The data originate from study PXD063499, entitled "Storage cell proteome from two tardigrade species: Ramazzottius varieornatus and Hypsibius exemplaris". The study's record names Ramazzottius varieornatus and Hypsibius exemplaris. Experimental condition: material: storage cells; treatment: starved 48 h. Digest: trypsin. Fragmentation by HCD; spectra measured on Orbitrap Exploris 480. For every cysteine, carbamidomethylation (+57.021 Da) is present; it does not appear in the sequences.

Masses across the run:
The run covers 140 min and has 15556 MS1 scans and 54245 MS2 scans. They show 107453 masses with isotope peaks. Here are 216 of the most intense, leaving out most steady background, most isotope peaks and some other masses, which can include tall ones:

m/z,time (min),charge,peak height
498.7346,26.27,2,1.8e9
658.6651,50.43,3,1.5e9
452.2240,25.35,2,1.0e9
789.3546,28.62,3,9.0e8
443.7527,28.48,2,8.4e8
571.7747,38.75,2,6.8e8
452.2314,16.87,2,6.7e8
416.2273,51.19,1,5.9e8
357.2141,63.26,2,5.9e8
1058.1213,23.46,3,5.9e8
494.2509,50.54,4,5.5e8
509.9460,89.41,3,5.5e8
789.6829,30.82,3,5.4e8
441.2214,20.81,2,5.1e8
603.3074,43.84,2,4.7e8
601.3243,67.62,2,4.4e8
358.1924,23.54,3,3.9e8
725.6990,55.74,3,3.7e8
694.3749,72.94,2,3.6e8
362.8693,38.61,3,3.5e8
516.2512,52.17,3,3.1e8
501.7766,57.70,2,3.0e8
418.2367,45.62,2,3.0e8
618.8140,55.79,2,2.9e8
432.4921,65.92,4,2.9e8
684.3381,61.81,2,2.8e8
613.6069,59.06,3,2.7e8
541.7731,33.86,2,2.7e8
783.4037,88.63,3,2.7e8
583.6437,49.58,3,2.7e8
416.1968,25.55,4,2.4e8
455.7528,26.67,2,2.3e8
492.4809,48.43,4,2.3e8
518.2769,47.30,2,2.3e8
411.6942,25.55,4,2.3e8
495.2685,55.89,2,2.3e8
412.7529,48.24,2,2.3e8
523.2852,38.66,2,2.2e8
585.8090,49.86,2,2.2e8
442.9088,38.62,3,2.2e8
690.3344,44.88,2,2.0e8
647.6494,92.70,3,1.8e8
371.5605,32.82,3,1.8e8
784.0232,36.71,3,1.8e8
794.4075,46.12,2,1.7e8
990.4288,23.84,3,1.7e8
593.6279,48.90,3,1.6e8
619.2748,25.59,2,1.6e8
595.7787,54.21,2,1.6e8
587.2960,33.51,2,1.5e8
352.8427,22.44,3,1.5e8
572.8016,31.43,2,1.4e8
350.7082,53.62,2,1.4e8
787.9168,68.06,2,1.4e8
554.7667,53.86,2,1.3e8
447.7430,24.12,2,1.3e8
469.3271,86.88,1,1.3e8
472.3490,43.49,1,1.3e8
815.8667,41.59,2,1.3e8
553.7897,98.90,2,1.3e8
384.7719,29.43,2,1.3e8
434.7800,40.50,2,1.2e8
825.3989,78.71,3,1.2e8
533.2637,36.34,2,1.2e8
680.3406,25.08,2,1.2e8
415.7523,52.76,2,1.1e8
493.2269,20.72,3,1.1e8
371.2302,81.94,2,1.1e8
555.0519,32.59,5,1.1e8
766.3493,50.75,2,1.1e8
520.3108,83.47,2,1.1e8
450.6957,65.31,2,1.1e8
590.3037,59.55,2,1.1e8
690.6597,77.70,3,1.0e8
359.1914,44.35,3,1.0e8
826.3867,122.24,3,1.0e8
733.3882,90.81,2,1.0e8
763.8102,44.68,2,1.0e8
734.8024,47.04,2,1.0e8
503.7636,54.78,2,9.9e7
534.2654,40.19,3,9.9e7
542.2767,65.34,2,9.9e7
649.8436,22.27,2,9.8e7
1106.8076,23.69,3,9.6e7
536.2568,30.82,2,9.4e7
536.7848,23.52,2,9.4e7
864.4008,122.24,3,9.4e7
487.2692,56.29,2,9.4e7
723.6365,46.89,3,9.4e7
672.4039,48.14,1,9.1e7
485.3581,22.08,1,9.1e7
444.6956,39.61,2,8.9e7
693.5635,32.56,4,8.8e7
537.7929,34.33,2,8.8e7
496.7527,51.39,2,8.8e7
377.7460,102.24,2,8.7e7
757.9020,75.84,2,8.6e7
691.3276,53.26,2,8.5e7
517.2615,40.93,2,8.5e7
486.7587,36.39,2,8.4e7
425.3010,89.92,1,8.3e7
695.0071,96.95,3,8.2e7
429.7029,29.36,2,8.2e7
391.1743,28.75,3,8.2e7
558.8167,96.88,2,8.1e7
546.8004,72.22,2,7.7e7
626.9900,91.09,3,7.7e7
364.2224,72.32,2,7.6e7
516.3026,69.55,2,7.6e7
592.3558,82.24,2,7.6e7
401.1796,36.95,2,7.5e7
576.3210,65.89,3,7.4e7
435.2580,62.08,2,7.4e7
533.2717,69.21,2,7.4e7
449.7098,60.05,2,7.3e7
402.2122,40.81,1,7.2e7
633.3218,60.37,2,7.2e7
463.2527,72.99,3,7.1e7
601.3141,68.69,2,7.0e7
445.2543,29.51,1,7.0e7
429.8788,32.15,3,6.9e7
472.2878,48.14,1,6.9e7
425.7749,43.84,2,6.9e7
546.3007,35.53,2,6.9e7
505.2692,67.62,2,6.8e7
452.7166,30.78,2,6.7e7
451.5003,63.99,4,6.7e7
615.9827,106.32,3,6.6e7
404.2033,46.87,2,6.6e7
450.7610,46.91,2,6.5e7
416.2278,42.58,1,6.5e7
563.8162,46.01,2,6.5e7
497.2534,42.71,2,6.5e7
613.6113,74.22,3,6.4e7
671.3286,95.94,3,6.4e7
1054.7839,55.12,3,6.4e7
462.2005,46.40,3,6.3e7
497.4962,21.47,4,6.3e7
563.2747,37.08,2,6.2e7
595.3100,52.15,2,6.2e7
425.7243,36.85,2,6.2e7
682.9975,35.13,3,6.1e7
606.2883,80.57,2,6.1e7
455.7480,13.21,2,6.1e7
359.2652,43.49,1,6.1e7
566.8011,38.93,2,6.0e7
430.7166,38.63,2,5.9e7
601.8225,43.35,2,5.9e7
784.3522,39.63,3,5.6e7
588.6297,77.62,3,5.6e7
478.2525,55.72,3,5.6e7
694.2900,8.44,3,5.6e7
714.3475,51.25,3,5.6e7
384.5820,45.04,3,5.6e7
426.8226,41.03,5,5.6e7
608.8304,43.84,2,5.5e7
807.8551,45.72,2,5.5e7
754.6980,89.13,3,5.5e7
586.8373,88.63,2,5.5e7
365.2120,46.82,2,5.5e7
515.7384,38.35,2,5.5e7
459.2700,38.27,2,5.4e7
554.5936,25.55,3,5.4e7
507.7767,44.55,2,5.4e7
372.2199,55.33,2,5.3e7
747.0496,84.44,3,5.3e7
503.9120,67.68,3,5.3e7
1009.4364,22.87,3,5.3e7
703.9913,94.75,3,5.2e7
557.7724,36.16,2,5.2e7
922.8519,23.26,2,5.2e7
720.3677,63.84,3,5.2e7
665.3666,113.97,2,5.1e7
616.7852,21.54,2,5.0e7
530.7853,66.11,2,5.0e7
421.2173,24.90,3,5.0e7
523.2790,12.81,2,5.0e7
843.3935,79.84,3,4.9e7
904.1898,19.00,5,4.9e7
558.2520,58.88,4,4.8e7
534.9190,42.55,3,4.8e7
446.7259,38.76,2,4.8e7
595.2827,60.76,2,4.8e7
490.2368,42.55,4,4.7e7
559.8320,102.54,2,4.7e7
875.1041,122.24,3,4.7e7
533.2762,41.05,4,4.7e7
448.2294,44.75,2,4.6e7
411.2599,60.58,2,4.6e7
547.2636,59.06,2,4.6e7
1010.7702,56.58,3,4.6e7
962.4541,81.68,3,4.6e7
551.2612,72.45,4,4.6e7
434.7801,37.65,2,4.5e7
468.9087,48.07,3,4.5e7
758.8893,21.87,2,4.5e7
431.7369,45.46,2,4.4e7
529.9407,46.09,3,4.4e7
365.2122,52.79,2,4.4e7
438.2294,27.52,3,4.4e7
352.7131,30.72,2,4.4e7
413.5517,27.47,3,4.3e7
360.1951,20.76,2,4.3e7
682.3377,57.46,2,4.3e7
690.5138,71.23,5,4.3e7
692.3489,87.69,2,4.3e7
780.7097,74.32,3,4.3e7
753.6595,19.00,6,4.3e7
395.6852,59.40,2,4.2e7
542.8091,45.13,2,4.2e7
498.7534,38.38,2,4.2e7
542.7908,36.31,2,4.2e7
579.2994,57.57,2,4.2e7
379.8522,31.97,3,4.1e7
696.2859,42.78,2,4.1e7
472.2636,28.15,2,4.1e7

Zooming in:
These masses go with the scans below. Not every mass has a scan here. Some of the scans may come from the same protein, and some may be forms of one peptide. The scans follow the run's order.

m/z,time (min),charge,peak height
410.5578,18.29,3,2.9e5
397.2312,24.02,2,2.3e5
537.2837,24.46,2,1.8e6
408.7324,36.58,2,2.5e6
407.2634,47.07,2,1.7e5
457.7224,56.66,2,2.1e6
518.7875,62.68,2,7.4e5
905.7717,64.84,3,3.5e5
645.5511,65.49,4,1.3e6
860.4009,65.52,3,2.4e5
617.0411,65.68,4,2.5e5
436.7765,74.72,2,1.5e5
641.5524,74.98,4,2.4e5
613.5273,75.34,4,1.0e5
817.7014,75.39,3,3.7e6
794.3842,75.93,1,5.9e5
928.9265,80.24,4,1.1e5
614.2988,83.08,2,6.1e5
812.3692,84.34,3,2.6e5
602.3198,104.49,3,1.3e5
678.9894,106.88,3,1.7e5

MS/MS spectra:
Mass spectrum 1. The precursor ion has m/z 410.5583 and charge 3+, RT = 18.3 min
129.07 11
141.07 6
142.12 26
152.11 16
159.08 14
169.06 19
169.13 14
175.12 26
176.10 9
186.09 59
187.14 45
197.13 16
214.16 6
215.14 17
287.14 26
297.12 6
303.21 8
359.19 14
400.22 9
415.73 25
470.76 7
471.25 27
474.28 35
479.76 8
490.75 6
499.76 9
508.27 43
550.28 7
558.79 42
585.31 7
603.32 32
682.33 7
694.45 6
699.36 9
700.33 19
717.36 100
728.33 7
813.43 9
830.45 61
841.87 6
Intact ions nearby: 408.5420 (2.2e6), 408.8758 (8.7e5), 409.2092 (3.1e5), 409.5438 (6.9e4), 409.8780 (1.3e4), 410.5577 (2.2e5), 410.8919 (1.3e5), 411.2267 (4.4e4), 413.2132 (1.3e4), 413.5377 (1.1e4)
ID: LTGQINEGNKR (near certain, 99%)
Source protein: HSP20-7 (RvY_13475-1, A0A1D1VPU4)
Ions assigned: y6 at 717.36, y7 at 830.45, GQ internal at 186.09, a2 at 187.14, y9^2 at 508.27, y10^2 at 558.79, y4 at 474.28, y5 at 603.32, y8-NH3^2 at 471.25, TGQ internal at 287.14, y1 at 175.12, y7^2 at 415.73, y6-NH3 at 700.33, b2 at 215.14, b2-H2O at 197.13, y6^2 at 359.19, TG internal at 159.08, y9-NH3^2 at 499.76, b4 at 400.22, y6-H2O at 699.36, y2 at 303.21, y8^2 at 479.76, y10-NH3^2 at 550.28, y8-H2O^2 at 470.76, y5-H2O at 585.31, TG-H2O internal at 141.07

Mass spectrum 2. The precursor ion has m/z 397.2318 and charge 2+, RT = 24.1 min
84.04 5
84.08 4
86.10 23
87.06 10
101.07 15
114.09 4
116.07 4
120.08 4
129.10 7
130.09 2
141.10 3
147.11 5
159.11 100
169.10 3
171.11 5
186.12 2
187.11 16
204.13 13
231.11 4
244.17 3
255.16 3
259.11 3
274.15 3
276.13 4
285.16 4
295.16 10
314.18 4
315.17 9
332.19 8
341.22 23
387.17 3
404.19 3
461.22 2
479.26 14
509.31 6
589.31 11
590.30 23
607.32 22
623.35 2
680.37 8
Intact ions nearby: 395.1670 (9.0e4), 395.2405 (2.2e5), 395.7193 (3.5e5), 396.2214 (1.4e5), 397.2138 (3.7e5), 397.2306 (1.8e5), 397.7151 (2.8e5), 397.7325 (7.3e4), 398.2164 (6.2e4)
ID: LGNPAPPK (near certain, 99%)
Source protein: VHS domain-containing protein (RvY_04967-1, A0A1D1V040)
Ions assigned: L/I immonium at 86.10, y3 at 341.22, N immonium at 87.06, y7 at 680.37, y1-H2O at 129.10, y5 at 509.31, b2 at 171.11, y1 at 147.11, K-NH3 immonium at 84.08, b3 at 285.16, y5^2 at 255.16, y2 at 244.17, y6 at 623.35, y1-NH3 at 130.09

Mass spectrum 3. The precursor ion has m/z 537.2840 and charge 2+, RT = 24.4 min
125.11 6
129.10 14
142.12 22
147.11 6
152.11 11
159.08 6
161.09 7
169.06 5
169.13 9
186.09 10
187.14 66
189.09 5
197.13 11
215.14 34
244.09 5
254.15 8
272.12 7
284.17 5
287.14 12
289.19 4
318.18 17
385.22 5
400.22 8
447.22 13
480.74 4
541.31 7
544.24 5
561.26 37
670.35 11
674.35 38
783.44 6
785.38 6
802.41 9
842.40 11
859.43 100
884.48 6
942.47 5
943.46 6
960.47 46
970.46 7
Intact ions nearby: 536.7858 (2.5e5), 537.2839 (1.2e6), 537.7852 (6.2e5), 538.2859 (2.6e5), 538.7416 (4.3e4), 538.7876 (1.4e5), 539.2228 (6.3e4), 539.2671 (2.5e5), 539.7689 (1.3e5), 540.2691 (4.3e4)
Compared with scan 1, the neutral mass is about 156.10 Da lighter. The peaks in common include that scan's b2 and b4. Shifted by that mass: that scan's y2 to 147.11 (y1 here), y4 to 318.18 (y3 here), y5 to 447.22 (y4 here), y6 to 561.26 (y5 here), y7 to 674.35 (y6 here).
ID: LTGQINEGNK (near certain, 99%)
Source protein: HSP20-7 (RvY_13475-1, A0A1D1VPU4)
Ions assigned: y8 at 859.43, a2 at 187.14, y9 at 960.47, y6 at 674.35, y5 at 561.26, b2 at 215.14, y3 at 318.18, y1-H2O at 129.10, y4 at 447.22, TGQ internal at 287.14, y8-NH3 at 842.40, b2-H2O at 197.13, GQ internal at 186.09, y7 at 802.41, b3-H2O at 254.15, b4 at 400.22, y7-NH3 at 785.38, TG internal at 159.08, y1 at 147.11, y9-NH3 at 943.46, NE internal at 244.09, y5-NH3 at 544.24, y9-H2O at 942.47, y9^2 at 480.74

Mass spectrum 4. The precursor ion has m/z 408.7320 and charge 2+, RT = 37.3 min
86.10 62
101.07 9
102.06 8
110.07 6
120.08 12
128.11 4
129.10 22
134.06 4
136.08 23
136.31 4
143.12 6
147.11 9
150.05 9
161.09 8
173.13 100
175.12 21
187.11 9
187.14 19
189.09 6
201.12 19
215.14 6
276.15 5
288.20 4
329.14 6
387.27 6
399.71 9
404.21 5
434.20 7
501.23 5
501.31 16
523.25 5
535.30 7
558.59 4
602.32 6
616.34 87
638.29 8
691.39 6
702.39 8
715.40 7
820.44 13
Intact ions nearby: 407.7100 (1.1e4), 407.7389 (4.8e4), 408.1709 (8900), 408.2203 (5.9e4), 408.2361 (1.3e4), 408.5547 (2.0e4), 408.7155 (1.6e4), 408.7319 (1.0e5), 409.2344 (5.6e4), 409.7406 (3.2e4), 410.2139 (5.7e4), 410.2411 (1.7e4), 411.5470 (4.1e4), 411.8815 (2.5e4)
ID: TVDNVLR (near certain, 98%)
Source protein: HSP20-7 (RvY_13475-1, A0A1D1VPU4)
Ions assigned: a2 at 173.13, y5 at 616.34, L/I immonium at 86.10, y1 at 175.12, b2 at 201.12, y4 at 501.31, y6 at 715.40, VDN internal at 329.14, y3 at 387.27, y2 at 288.20

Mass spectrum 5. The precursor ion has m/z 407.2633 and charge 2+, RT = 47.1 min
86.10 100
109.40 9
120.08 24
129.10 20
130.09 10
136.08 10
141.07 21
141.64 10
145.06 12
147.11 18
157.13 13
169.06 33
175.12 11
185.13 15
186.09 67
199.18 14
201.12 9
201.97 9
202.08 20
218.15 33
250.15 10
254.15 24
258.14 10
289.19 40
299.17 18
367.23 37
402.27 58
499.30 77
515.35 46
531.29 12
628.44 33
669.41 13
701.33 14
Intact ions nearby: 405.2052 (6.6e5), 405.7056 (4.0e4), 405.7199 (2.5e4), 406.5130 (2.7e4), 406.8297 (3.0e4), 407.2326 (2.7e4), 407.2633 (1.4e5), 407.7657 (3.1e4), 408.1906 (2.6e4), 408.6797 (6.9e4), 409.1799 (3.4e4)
ID: ANLIIAAK (toss-up, 50%) / ANIIIAAK (toss-up, 50%)
These differ only by I and L, which have the same mass.
Source protein: Hydroxysteroid dehydrogenase-like protein 2 (RvY_14969-1, A0A1D1VUW1)
Ions assigned under the best match: L/I immonium at 86.10, b2 at 186.09, y4 at 402.27, y5 at 515.35, y3 at 289.19, b2-NH3 at 169.06, y2 at 218.15, y6 at 628.44, y1-H2O at 129.10, b3 at 299.17, y1 at 147.11, IA internal at 185.13, IA-CO internal at 157.13, y1-NH3 at 130.09, y2-NH3 at 201.12

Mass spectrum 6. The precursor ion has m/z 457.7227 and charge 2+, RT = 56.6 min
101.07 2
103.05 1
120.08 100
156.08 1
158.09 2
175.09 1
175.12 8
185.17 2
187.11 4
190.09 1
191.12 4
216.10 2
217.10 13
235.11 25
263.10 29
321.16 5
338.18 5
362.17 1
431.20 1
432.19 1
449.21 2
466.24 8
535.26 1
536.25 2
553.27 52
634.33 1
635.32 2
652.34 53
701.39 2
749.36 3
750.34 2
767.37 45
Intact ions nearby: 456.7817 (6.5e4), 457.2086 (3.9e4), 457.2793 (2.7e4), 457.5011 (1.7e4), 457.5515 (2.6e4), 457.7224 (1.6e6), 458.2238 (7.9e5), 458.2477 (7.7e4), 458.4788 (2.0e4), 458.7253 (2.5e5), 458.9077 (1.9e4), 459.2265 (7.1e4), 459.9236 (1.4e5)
ID: FDVSQYR (near certain, 99%)
Source protein: HSP20-7 (RvY_13475-1, A0A1D1VPU4)
Ions assigned: F immonium at 120.08, y5 at 652.34, y4 at 553.27, y6 at 767.37, b2 at 263.10, a2 at 235.11, y1 at 175.12, y3 at 466.24, y2-NH3 at 321.16, y2 at 338.18, VS internal at 187.11, y6-H2O at 749.36, SQ internal at 216.10, parent-NH3^2 at 449.21, y4-NH3 at 536.25, y1-NH3 at 158.09, y5-NH3 at 635.32, y6-NH3 at 750.34, Q immonium at 101.07, b3 at 362.17, y5-H2O at 634.33, y4-H2O at 535.26

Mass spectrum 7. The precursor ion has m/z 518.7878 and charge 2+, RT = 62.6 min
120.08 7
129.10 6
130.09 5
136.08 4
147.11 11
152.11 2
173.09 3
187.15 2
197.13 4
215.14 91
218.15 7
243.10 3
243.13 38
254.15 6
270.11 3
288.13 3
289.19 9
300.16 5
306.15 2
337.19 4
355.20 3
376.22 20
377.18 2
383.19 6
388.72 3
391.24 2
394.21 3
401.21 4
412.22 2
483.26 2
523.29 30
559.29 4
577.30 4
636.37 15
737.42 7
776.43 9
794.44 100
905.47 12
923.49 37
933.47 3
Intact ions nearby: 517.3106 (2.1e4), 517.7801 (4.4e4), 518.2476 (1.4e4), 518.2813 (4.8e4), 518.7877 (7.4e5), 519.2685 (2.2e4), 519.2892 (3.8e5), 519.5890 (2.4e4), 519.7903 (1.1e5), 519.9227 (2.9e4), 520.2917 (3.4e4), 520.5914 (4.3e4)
ID: LEGTIFSAAK (near certain, 99%)
Source protein: Hydroxysteroid dehydrogenase-like protein 2 (RvY_14969-1, A0A1D1VUW1)
Ions assigned: y8 at 794.44, a2 at 215.14, b2 at 243.13, y9 at 923.49, y5 at 523.29, y4 at 376.22, y6 at 636.37, y9-H2O at 905.47, y1 at 147.11, y8-H2O at 776.43, y3 at 289.19, F immonium at 120.08, y2 at 218.15, y7 at 737.42, y1-H2O at 129.10, b4-H2O at 383.19, b3 at 300.16, y1-NH3 at 130.09, b4 at 401.21, FSA-H2O internal at 288.13, y8-H2O^2 at 388.72, FSA internal at 306.15

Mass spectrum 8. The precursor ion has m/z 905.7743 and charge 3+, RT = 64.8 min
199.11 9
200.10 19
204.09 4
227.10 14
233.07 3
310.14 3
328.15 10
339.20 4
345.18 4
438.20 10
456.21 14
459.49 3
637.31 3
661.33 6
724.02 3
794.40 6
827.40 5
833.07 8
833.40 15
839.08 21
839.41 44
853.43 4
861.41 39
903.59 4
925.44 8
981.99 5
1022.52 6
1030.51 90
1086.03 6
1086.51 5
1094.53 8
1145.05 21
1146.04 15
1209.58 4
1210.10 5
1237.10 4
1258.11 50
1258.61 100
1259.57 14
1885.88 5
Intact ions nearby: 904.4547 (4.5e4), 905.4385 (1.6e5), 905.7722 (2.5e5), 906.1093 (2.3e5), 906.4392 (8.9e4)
ID: AQPETQPLQPSTDRPQLSSSEFDR isolated at M+1 (very likely, 90%)
Source protein: VHS domain-containing protein (RvY_04967-1, A0A1D1V040)
Ions assigned: y22^2 13C at 1258.61, y18^2 at 1030.51, y22^2 at 1258.11, y15^2 at 861.41, y20^2 at 1145.05, b2 at 200.10, QPET internal at 456.21, PE internal at 227.10, PET internal at 328.15, PE-CO internal at 199.11, y16^2 at 925.44, y19^2 at 1094.53, y19-NH3^2 at 1086.03, y11^2 at 661.33, b19-H2O^2 at 1022.52, y17^2 at 981.99, y21^2 at 1209.58, QPL internal at 339.20, PET-H2O internal at 310.14

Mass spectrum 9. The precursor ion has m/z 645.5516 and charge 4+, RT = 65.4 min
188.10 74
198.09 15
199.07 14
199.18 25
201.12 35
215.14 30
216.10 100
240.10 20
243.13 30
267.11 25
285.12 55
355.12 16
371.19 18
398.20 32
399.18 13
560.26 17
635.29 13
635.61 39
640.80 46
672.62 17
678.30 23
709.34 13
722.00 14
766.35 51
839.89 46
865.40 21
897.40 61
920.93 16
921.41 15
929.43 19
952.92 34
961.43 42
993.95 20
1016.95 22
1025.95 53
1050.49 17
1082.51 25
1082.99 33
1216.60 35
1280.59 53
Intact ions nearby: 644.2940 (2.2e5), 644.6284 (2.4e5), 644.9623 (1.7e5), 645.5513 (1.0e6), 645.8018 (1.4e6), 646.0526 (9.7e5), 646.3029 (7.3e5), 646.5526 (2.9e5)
ID: NTSIIEQDFGGHPAQFEEEM[+15.9949]RK (very likely, 90%)
Source protein: HSP20-7 (RvY_13475-1, A0A1D1VPU4)
Ions assigned: b2 at 216.10, a2 at 188.10, y15^2 at 897.40, b3-H2O at 285.12, y17^2 at 1025.95, y10 at 1280.59, y13^2 at 766.35, y14^2 at 839.89, y10^2 at 640.80, y16^2 at 961.43, y10-CH4SO at 1216.60, SI internal at 201.12, y16-NH3^2 at 952.92, b4-H2O at 398.20, IE internal at 243.13, IE-CO internal at 215.14, y18^2 at 1082.51, y17-H2O^2 at 1016.95, y15-CH4SO^2 at 865.40, y17-CH4SO^2 at 993.95, y16-CH4SO^2 at 929.43, IEQ internal at 371.19, y14^3 at 560.26, y18-CH4SO^2 at 1050.49, b2-H2O at 198.09, b2-NH3 at 199.07, y18^3 at 722.00, FGGH internal at 399.18, y11^2 at 709.34

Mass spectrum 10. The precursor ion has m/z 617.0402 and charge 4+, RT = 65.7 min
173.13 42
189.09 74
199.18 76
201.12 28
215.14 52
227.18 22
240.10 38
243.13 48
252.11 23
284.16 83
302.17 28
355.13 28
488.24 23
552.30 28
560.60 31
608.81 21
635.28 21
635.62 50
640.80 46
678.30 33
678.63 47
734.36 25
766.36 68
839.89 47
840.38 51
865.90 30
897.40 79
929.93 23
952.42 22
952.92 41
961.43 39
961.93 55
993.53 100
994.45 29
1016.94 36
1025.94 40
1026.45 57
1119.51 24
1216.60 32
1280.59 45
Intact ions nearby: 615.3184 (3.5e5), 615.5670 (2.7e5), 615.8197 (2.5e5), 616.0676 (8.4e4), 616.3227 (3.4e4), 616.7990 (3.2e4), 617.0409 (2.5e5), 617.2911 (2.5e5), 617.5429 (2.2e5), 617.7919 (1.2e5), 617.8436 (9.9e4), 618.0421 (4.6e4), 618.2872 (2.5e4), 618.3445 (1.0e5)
Against scan 9, this peptide measures about 114.05 Da lighter. The peaks in common include scan 9's y10, y10^2, y13^2, y14^2, y15^2, y16^2 and y17^2.
ID: TSIIEQDFGGHPAQFEEEM[+15.9949]RK (very likely, 85%)
Source protein: HSP20-7 (RvY_13475-1, A0A1D1VPU4)
Ions assigned: b3-H2O at 284.16, y15^2 at 897.40, b2 at 189.09, y13^2 at 766.36, y17^2 13C at 1026.45, y16^2 13C at 961.93, y14^2 at 839.89, y10^2 at 640.80, y10 at 1280.59, y16-NH3^2 at 952.92, y17^2 at 1025.94, y16^2 at 961.43, y17-H2O^2 at 1016.94, y10-CH4SO at 1216.60, b3 at 302.17, GGH internal at 252.11, y16-H2O^2 at 952.42

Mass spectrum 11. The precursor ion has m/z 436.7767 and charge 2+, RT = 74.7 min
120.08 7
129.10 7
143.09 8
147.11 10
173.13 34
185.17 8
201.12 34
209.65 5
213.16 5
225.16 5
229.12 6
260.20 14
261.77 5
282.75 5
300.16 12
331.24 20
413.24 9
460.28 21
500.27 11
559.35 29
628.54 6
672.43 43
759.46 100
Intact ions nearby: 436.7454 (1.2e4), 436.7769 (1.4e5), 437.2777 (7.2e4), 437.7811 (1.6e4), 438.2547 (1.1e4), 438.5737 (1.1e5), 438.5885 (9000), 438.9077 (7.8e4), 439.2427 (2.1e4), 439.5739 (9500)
ID: ISLVEALK (near certain, 99%)
Source protein: Hepatocyte growth factor-regulated tyrosine kinase substrate (RvY_07301-1, A0A1D1VB38)
Ions assigned: y7 at 759.46, y6 at 672.43, a2 at 173.13, b2 at 201.12, y5 at 559.35, y4 at 460.28, y3 at 331.24, y2 at 260.20, VEA internal at 300.16, y1 at 147.11, LVEA internal at 413.24, LV-CO internal at 185.17, y1-H2O at 129.10, VE internal at 229.12, LV internal at 213.16

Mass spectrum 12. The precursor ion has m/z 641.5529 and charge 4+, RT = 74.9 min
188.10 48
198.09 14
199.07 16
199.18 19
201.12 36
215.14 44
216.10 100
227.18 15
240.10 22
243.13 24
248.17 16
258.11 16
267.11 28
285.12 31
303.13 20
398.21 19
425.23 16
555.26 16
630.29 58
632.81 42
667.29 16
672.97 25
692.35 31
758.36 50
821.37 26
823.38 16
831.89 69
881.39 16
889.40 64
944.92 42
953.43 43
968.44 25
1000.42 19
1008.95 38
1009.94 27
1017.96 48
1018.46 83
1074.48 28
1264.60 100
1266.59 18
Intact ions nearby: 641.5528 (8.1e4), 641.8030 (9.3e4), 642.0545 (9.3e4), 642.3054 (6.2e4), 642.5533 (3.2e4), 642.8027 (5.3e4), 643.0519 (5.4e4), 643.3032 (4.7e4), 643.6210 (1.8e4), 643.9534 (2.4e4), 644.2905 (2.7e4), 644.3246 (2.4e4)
Compared with scan 9, the neutral mass is about 15.99 Da lighter. The peaks in common include that scan's b2. Shifted by that mass, divided by the ion's charge: scan 9's y10 to 1264.60, y10^2 to 632.81, y13^2 to 758.36, y14^2 to 831.89, y15^2 to 889.40.
ID: NTSIIEQDFGGHPAQFEEEMRK (near certain, 99%)
Source protein: HSP20-7 (RvY_13475-1, A0A1D1VPU4)
Ions assigned: y10 at 1264.60, b2 at 216.10, y17^2 13C at 1018.46, y14^2 at 831.89, y15^2 at 889.40, y13^2 at 758.36, a2 at 188.10, y17^2 at 1017.96, IE-CO internal at 215.14, y16^2 at 953.43, y10^2 at 632.81, y16-NH3^2 at 944.92, y17-H2O^2 at 1008.95, SI internal at 201.12, b3-H2O at 285.12, y5 at 692.35, y18^2 at 1074.48, y6 at 821.37, y7 at 968.44, IE internal at 243.13, EQ-H2O internal at 240.10, b3 at 303.13, II-CO internal at 199.18, b4-H2O at 398.21, b2-NH3 at 199.07, EQ internal at 258.11, y14-NH3^2 at 823.38, II internal at 227.18, b2-H2O at 198.09

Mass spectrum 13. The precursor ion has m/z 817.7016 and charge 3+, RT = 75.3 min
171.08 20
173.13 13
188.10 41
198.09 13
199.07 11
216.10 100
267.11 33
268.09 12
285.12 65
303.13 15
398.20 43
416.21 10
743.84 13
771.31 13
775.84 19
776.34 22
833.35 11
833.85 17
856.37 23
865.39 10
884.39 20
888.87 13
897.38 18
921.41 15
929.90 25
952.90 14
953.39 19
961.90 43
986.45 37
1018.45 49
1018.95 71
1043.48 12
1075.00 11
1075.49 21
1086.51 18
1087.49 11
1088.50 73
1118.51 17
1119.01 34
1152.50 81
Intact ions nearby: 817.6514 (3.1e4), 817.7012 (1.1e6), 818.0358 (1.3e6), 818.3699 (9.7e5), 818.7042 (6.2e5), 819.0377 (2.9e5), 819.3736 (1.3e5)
Relative to scan 9, the neutral mass is about 128.09 Da lighter. The peaks in common include that scan's b2. Moved by the same mass, divided by the ion's charge: that scan's y10 to 1152.50 (y9 here), y14^2 to 775.84 (y13^2 here), y15^2 to 833.35 (y14^2 here), y16^2 to 897.38 (y15^2 here), y17^2 to 961.90 (y16^2 here).
ID: NTSIIEQDFGGHPAQFEEEM[+15.9949]R (very likely, 90%)
Source protein: HSP20-7 (RvY_13475-1, A0A1D1VPU4)
Ions assigned: b2 at 216.10, y9 at 1152.50, b10-NH3 at 1088.50, y17^2 13C at 1018.95, b3-H2O at 285.12, y17^2 at 1018.45, y16^2 at 961.90, b4-H2O at 398.20, a2 at 188.10, y17-CH4SO^2 at 986.45, y19^2 13C at 1119.01, y16-CH4SO^2 at 929.90, y13^2 13C at 776.34, b8-NH3 at 884.39, y13^2 at 775.84, y16-NH3^2 at 953.39, y19-CH4SO^2 at 1086.51, y15^2 at 897.38, y19^2 at 1118.51, y14^2 13C at 833.85, b3 at 303.13, y16-H2O^2 at 952.90, y15-NH3^2 at 888.87, b2-H2O at 198.09, y13-CH4SO^2 at 743.84, b2-NH3 at 199.07, b10-H2O at 1087.49, y14^2 at 833.35, y18^2 at 1075.00, y15-CH4SO^2 at 865.39, b4 at 416.21

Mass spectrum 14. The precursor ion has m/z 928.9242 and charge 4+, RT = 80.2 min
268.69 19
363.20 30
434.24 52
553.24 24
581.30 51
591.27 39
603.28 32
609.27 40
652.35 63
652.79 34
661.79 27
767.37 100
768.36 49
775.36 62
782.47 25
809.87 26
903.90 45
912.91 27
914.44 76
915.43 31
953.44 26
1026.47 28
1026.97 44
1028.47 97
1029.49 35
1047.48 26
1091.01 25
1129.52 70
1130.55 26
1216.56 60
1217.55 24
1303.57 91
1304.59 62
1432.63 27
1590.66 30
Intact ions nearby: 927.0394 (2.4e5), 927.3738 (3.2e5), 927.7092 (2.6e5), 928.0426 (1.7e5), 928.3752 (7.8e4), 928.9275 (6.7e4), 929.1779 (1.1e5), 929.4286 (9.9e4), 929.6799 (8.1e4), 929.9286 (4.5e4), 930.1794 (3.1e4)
ID: VDNLHHDM[+15.9949]GSLSLNSTSVQAGTESSTNFDAFASTR (very likely, 90%)
Source protein: VHS domain-containing protein (RvY_04967-1, A0A1D1V040)
Ions assigned: y7 at 767.37, y9 at 1028.47, y12 at 1303.57, y8 at 914.44, y10 at 1129.52, y6 at 652.35, b12-H2O at 1304.59, b14^2 at 775.36, y11 at 1216.56, y4 at 434.24, y5 at 581.30, b17-H2O^2 at 903.90, b19^2 13C at 1026.97, b11-H2O^2 at 609.27, b12-H2O^2 at 652.79, y3 at 363.20, b19^2 at 1026.47, b17^2 at 912.91, b12^2 at 661.79, y13 at 1432.63, b15-H2O^2 at 809.87, b18-H2O^2 at 953.44, b11-H2O at 1217.55

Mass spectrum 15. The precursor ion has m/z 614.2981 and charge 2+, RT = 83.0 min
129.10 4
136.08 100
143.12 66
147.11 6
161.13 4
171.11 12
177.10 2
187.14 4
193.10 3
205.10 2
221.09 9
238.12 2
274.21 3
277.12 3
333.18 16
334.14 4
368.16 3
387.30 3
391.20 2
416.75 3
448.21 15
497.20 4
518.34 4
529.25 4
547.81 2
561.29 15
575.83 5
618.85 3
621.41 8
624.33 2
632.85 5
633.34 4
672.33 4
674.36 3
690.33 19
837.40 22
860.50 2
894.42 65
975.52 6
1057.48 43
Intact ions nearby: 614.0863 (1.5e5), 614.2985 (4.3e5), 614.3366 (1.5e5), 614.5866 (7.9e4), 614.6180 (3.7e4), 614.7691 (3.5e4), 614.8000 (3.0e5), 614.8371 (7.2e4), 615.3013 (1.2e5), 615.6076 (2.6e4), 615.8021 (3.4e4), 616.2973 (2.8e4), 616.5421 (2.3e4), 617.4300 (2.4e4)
ID: GIYGFEIDGEK (near certain, 99%)
Source protein: Hydroxysteroid dehydrogenase-like protein 2 (RvY_14969-1, A0A1D1VUW1)
Ions assigned: Y immonium at 136.08, a2 at 143.12, y8 at 894.42, y9 at 1057.48, y7 at 837.40, y6 at 690.33, y3 at 333.18, y4 at 448.21, y5 at 561.29, b2 at 171.11, YG internal at 221.09, y1 at 147.11, y1-H2O at 129.10, y9^2 at 529.25, YGFE internal at 497.20, GFE internal at 334.14, y6-H2O at 672.33, FE internal at 277.12, YGF internal at 368.16, YG-CO internal at 193.10, b4 at 391.20, GF-CO internal at 177.10, GF internal at 205.10

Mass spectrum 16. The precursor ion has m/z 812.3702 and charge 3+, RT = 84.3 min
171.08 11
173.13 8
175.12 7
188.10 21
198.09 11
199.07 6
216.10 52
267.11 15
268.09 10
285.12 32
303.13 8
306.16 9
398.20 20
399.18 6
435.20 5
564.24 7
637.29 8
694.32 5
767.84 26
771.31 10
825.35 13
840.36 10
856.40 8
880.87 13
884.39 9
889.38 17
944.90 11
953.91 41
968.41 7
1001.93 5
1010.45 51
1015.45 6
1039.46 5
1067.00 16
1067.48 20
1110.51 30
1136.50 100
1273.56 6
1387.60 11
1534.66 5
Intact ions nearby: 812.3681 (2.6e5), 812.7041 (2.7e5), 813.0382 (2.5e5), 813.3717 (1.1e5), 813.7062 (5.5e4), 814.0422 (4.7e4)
Compared with scan 13, the neutral mass is about 15.99 Da lighter. The peaks in common include scan 13's b2 and b3. Moved by the same mass, divided by the ion's charge: scan 13's y9 to 1136.50, y13^2 to 767.84, y14^2 to 825.35, y15^2 to 889.38, y16^2 to 953.91.
ID: NTSIIEQDFGGHPAQFEEEMR (near certain, 99%)
Source protein: HSP20-7 (RvY_13475-1, A0A1D1VPU4)
Ions assigned: y9 at 1136.50, b2 at 216.10, y17^2 at 1010.45, y16^2 at 953.91, b3-H2O at 285.12, y19^2 at 1110.51, y13^2 at 767.84, a2 at 188.10, b4-H2O at 398.20, y15^2 at 889.38, y18^2 at 1067.00, y14^2 at 825.35, y15-NH3^2 at 880.87, b2-H2O at 198.09, y12 at 1387.60, y16-H2O^2 at 944.90, y6 at 840.36, y2 at 306.16, b8-NH3 at 884.39, y10^2 at 637.29, b3 at 303.13, y1 at 175.12, y7 at 968.41, y4 at 564.24, y10 at 1273.56, b2-NH3 at 199.07, b4-NH3 at 399.18, y12^2 at 694.32, y13 at 1534.66, y8 at 1039.46, y3 at 435.20, y17-NH3^2 at 1001.93

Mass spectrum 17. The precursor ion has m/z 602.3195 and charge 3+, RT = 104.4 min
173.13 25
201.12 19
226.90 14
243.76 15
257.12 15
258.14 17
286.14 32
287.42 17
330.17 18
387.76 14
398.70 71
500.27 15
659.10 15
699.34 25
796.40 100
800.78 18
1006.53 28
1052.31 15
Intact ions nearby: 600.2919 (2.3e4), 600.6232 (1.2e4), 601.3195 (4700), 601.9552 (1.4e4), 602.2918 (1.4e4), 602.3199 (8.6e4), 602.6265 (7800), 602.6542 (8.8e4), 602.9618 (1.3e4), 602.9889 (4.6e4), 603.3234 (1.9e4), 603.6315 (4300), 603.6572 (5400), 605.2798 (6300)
ID: DGILTVEAPLPGSNALTH (very likely, 90%)
Source protein: HSP20-7 (RvY_13475-1, A0A1D1VPU4)
Ions assigned: y8 at 796.40, y8^2 at 398.70, b3 at 286.14, y10 at 1006.53, y7 at 699.34, TV-CO internal at 173.13, TV internal at 201.12, a3 at 258.14, y2 at 257.12

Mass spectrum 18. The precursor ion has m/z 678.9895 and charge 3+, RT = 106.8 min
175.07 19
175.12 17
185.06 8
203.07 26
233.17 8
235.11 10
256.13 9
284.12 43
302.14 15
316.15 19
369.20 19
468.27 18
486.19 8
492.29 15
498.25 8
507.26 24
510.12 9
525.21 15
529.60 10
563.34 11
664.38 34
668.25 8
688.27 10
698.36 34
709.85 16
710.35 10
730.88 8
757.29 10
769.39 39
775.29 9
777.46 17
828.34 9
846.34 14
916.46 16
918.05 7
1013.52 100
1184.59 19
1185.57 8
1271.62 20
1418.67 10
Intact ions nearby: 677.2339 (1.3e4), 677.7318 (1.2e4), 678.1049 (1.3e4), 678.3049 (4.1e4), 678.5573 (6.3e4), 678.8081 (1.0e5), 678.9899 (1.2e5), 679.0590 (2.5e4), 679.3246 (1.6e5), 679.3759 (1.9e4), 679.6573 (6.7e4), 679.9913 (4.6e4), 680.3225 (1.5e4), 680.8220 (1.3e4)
ID: DSVSDLFSGNPFATEVGHR (near certain, 99%)
Source protein: VHS domain-containing protein (RvY_04967-1, A0A1D1V040)
Ions assigned: y9 at 1013.52, b3-H2O at 284.12, y7 at 769.39, y6 at 698.36, b2 at 203.07, y9^2 at 507.26, y12 at 1271.62, y3 at 369.20, y11 at 1184.59, a2 at 175.07, SDL internal at 316.15, y4 at 468.27, y1 at 175.12, y8 at 916.46, y13^2 at 709.85, b3 at 302.14, FS internal at 235.11, y13 at 1418.67, b2-H2O at 185.06, y9-H2O^2 at 498.25, b5-H2O at 486.19

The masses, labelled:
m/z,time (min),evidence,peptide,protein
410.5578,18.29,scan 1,LTGQINEGNKR,HSP20-7 (A0A1D1VPU4)
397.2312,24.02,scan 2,LGNPAPPK,VHS domain-containing protein (A0A1D1V040)
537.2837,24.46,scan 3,LTGQINEGNK,HSP20-7 (A0A1D1VPU4)
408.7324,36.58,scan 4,TVDNVLR,HSP20-7 (A0A1D1VPU4)
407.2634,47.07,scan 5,ANLIIAAK (I or L uncertain),Hydroxysteroid dehydrogenase-like protein 2 (A0A1D1VUW1)
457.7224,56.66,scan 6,FDVSQYR,HSP20-7 (A0A1D1VPU4)
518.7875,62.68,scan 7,LEGTIFSAAK,Hydroxysteroid dehydrogenase-like protein 2 (A0A1D1VUW1)
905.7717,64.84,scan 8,AQPETQPLQPSTDRPQLSSSEFDR isolated at M+1,VHS domain-containing protein (A0A1D1V040)
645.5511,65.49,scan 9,NTSIIEQDFGGHPAQFEEEM[+15.9949]RK,HSP20-7 (A0A1D1VPU4)
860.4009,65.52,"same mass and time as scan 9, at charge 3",NTSIIEQDFGGHPAQFEEEM[+15.9949]RK,HSP20-7 (A0A1D1VPU4)
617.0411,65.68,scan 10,TSIIEQDFGGHPAQFEEEM[+15.9949]RK,HSP20-7 (A0A1D1VPU4)
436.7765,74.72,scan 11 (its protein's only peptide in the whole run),ISLVEALK,Hepatocyte growth factor-regulated tyrosine kinase substrate (A0A1D1VB38) (rests on one peptide)
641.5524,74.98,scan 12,NTSIIEQDFGGHPAQFEEEMRK,HSP20-7 (A0A1D1VPU4)
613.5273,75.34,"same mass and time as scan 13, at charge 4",NTSIIEQDFGGHPAQFEEEM[+15.9949]R,HSP20-7 (A0A1D1VPU4)
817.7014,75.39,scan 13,NTSIIEQDFGGHPAQFEEEM[+15.9949]R,HSP20-7 (A0A1D1VPU4)
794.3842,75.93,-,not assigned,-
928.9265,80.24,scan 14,VDNLHHDM[+15.9949]GSLSLNSTSVQAGTESSTNFDAFASTR,VHS domain-containing protein (A0A1D1V040)
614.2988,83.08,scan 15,GIYGFEIDGEK,Hydroxysteroid dehydrogenase-like protein 2 (A0A1D1VUW1)
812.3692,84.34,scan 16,NTSIIEQDFGGHPAQFEEEMR,HSP20-7 (A0A1D1VPU4)
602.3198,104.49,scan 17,DGILTVEAPLPGSNALTH,HSP20-7 (A0A1D1VPU4)
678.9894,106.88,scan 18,DSVSDLFSGNPFATEVGHR,VHS domain-containing protein (A0A1D1V040)

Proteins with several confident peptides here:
- Scans 1, 3, 4, 6, 9, 10, 12, 13, 16 and 17: 8 peptides of HSP20-7 (RvY_13475-1, A0A1D1VPU4). These scans cover residues 22-43, 51-61, 262-268, 276-282 and 322-339 of its 351 residues.
- Scans 2, 8, 14 and 18: 4 peptides of VHS domain-containing protein (RvY_04967-1, A0A1D1V040). These scans cover residues 11-29, 370-412 and 437-460 of its 497 residues.
- Scans 5, 7 and 15: 3 peptides of Hydroxysteroid dehydrogenase-like protein 2 (RvY_14969-1, A0A1D1VUW1). These scans cover residues 34-41, 49-58 and 337-347 of its 421 residues.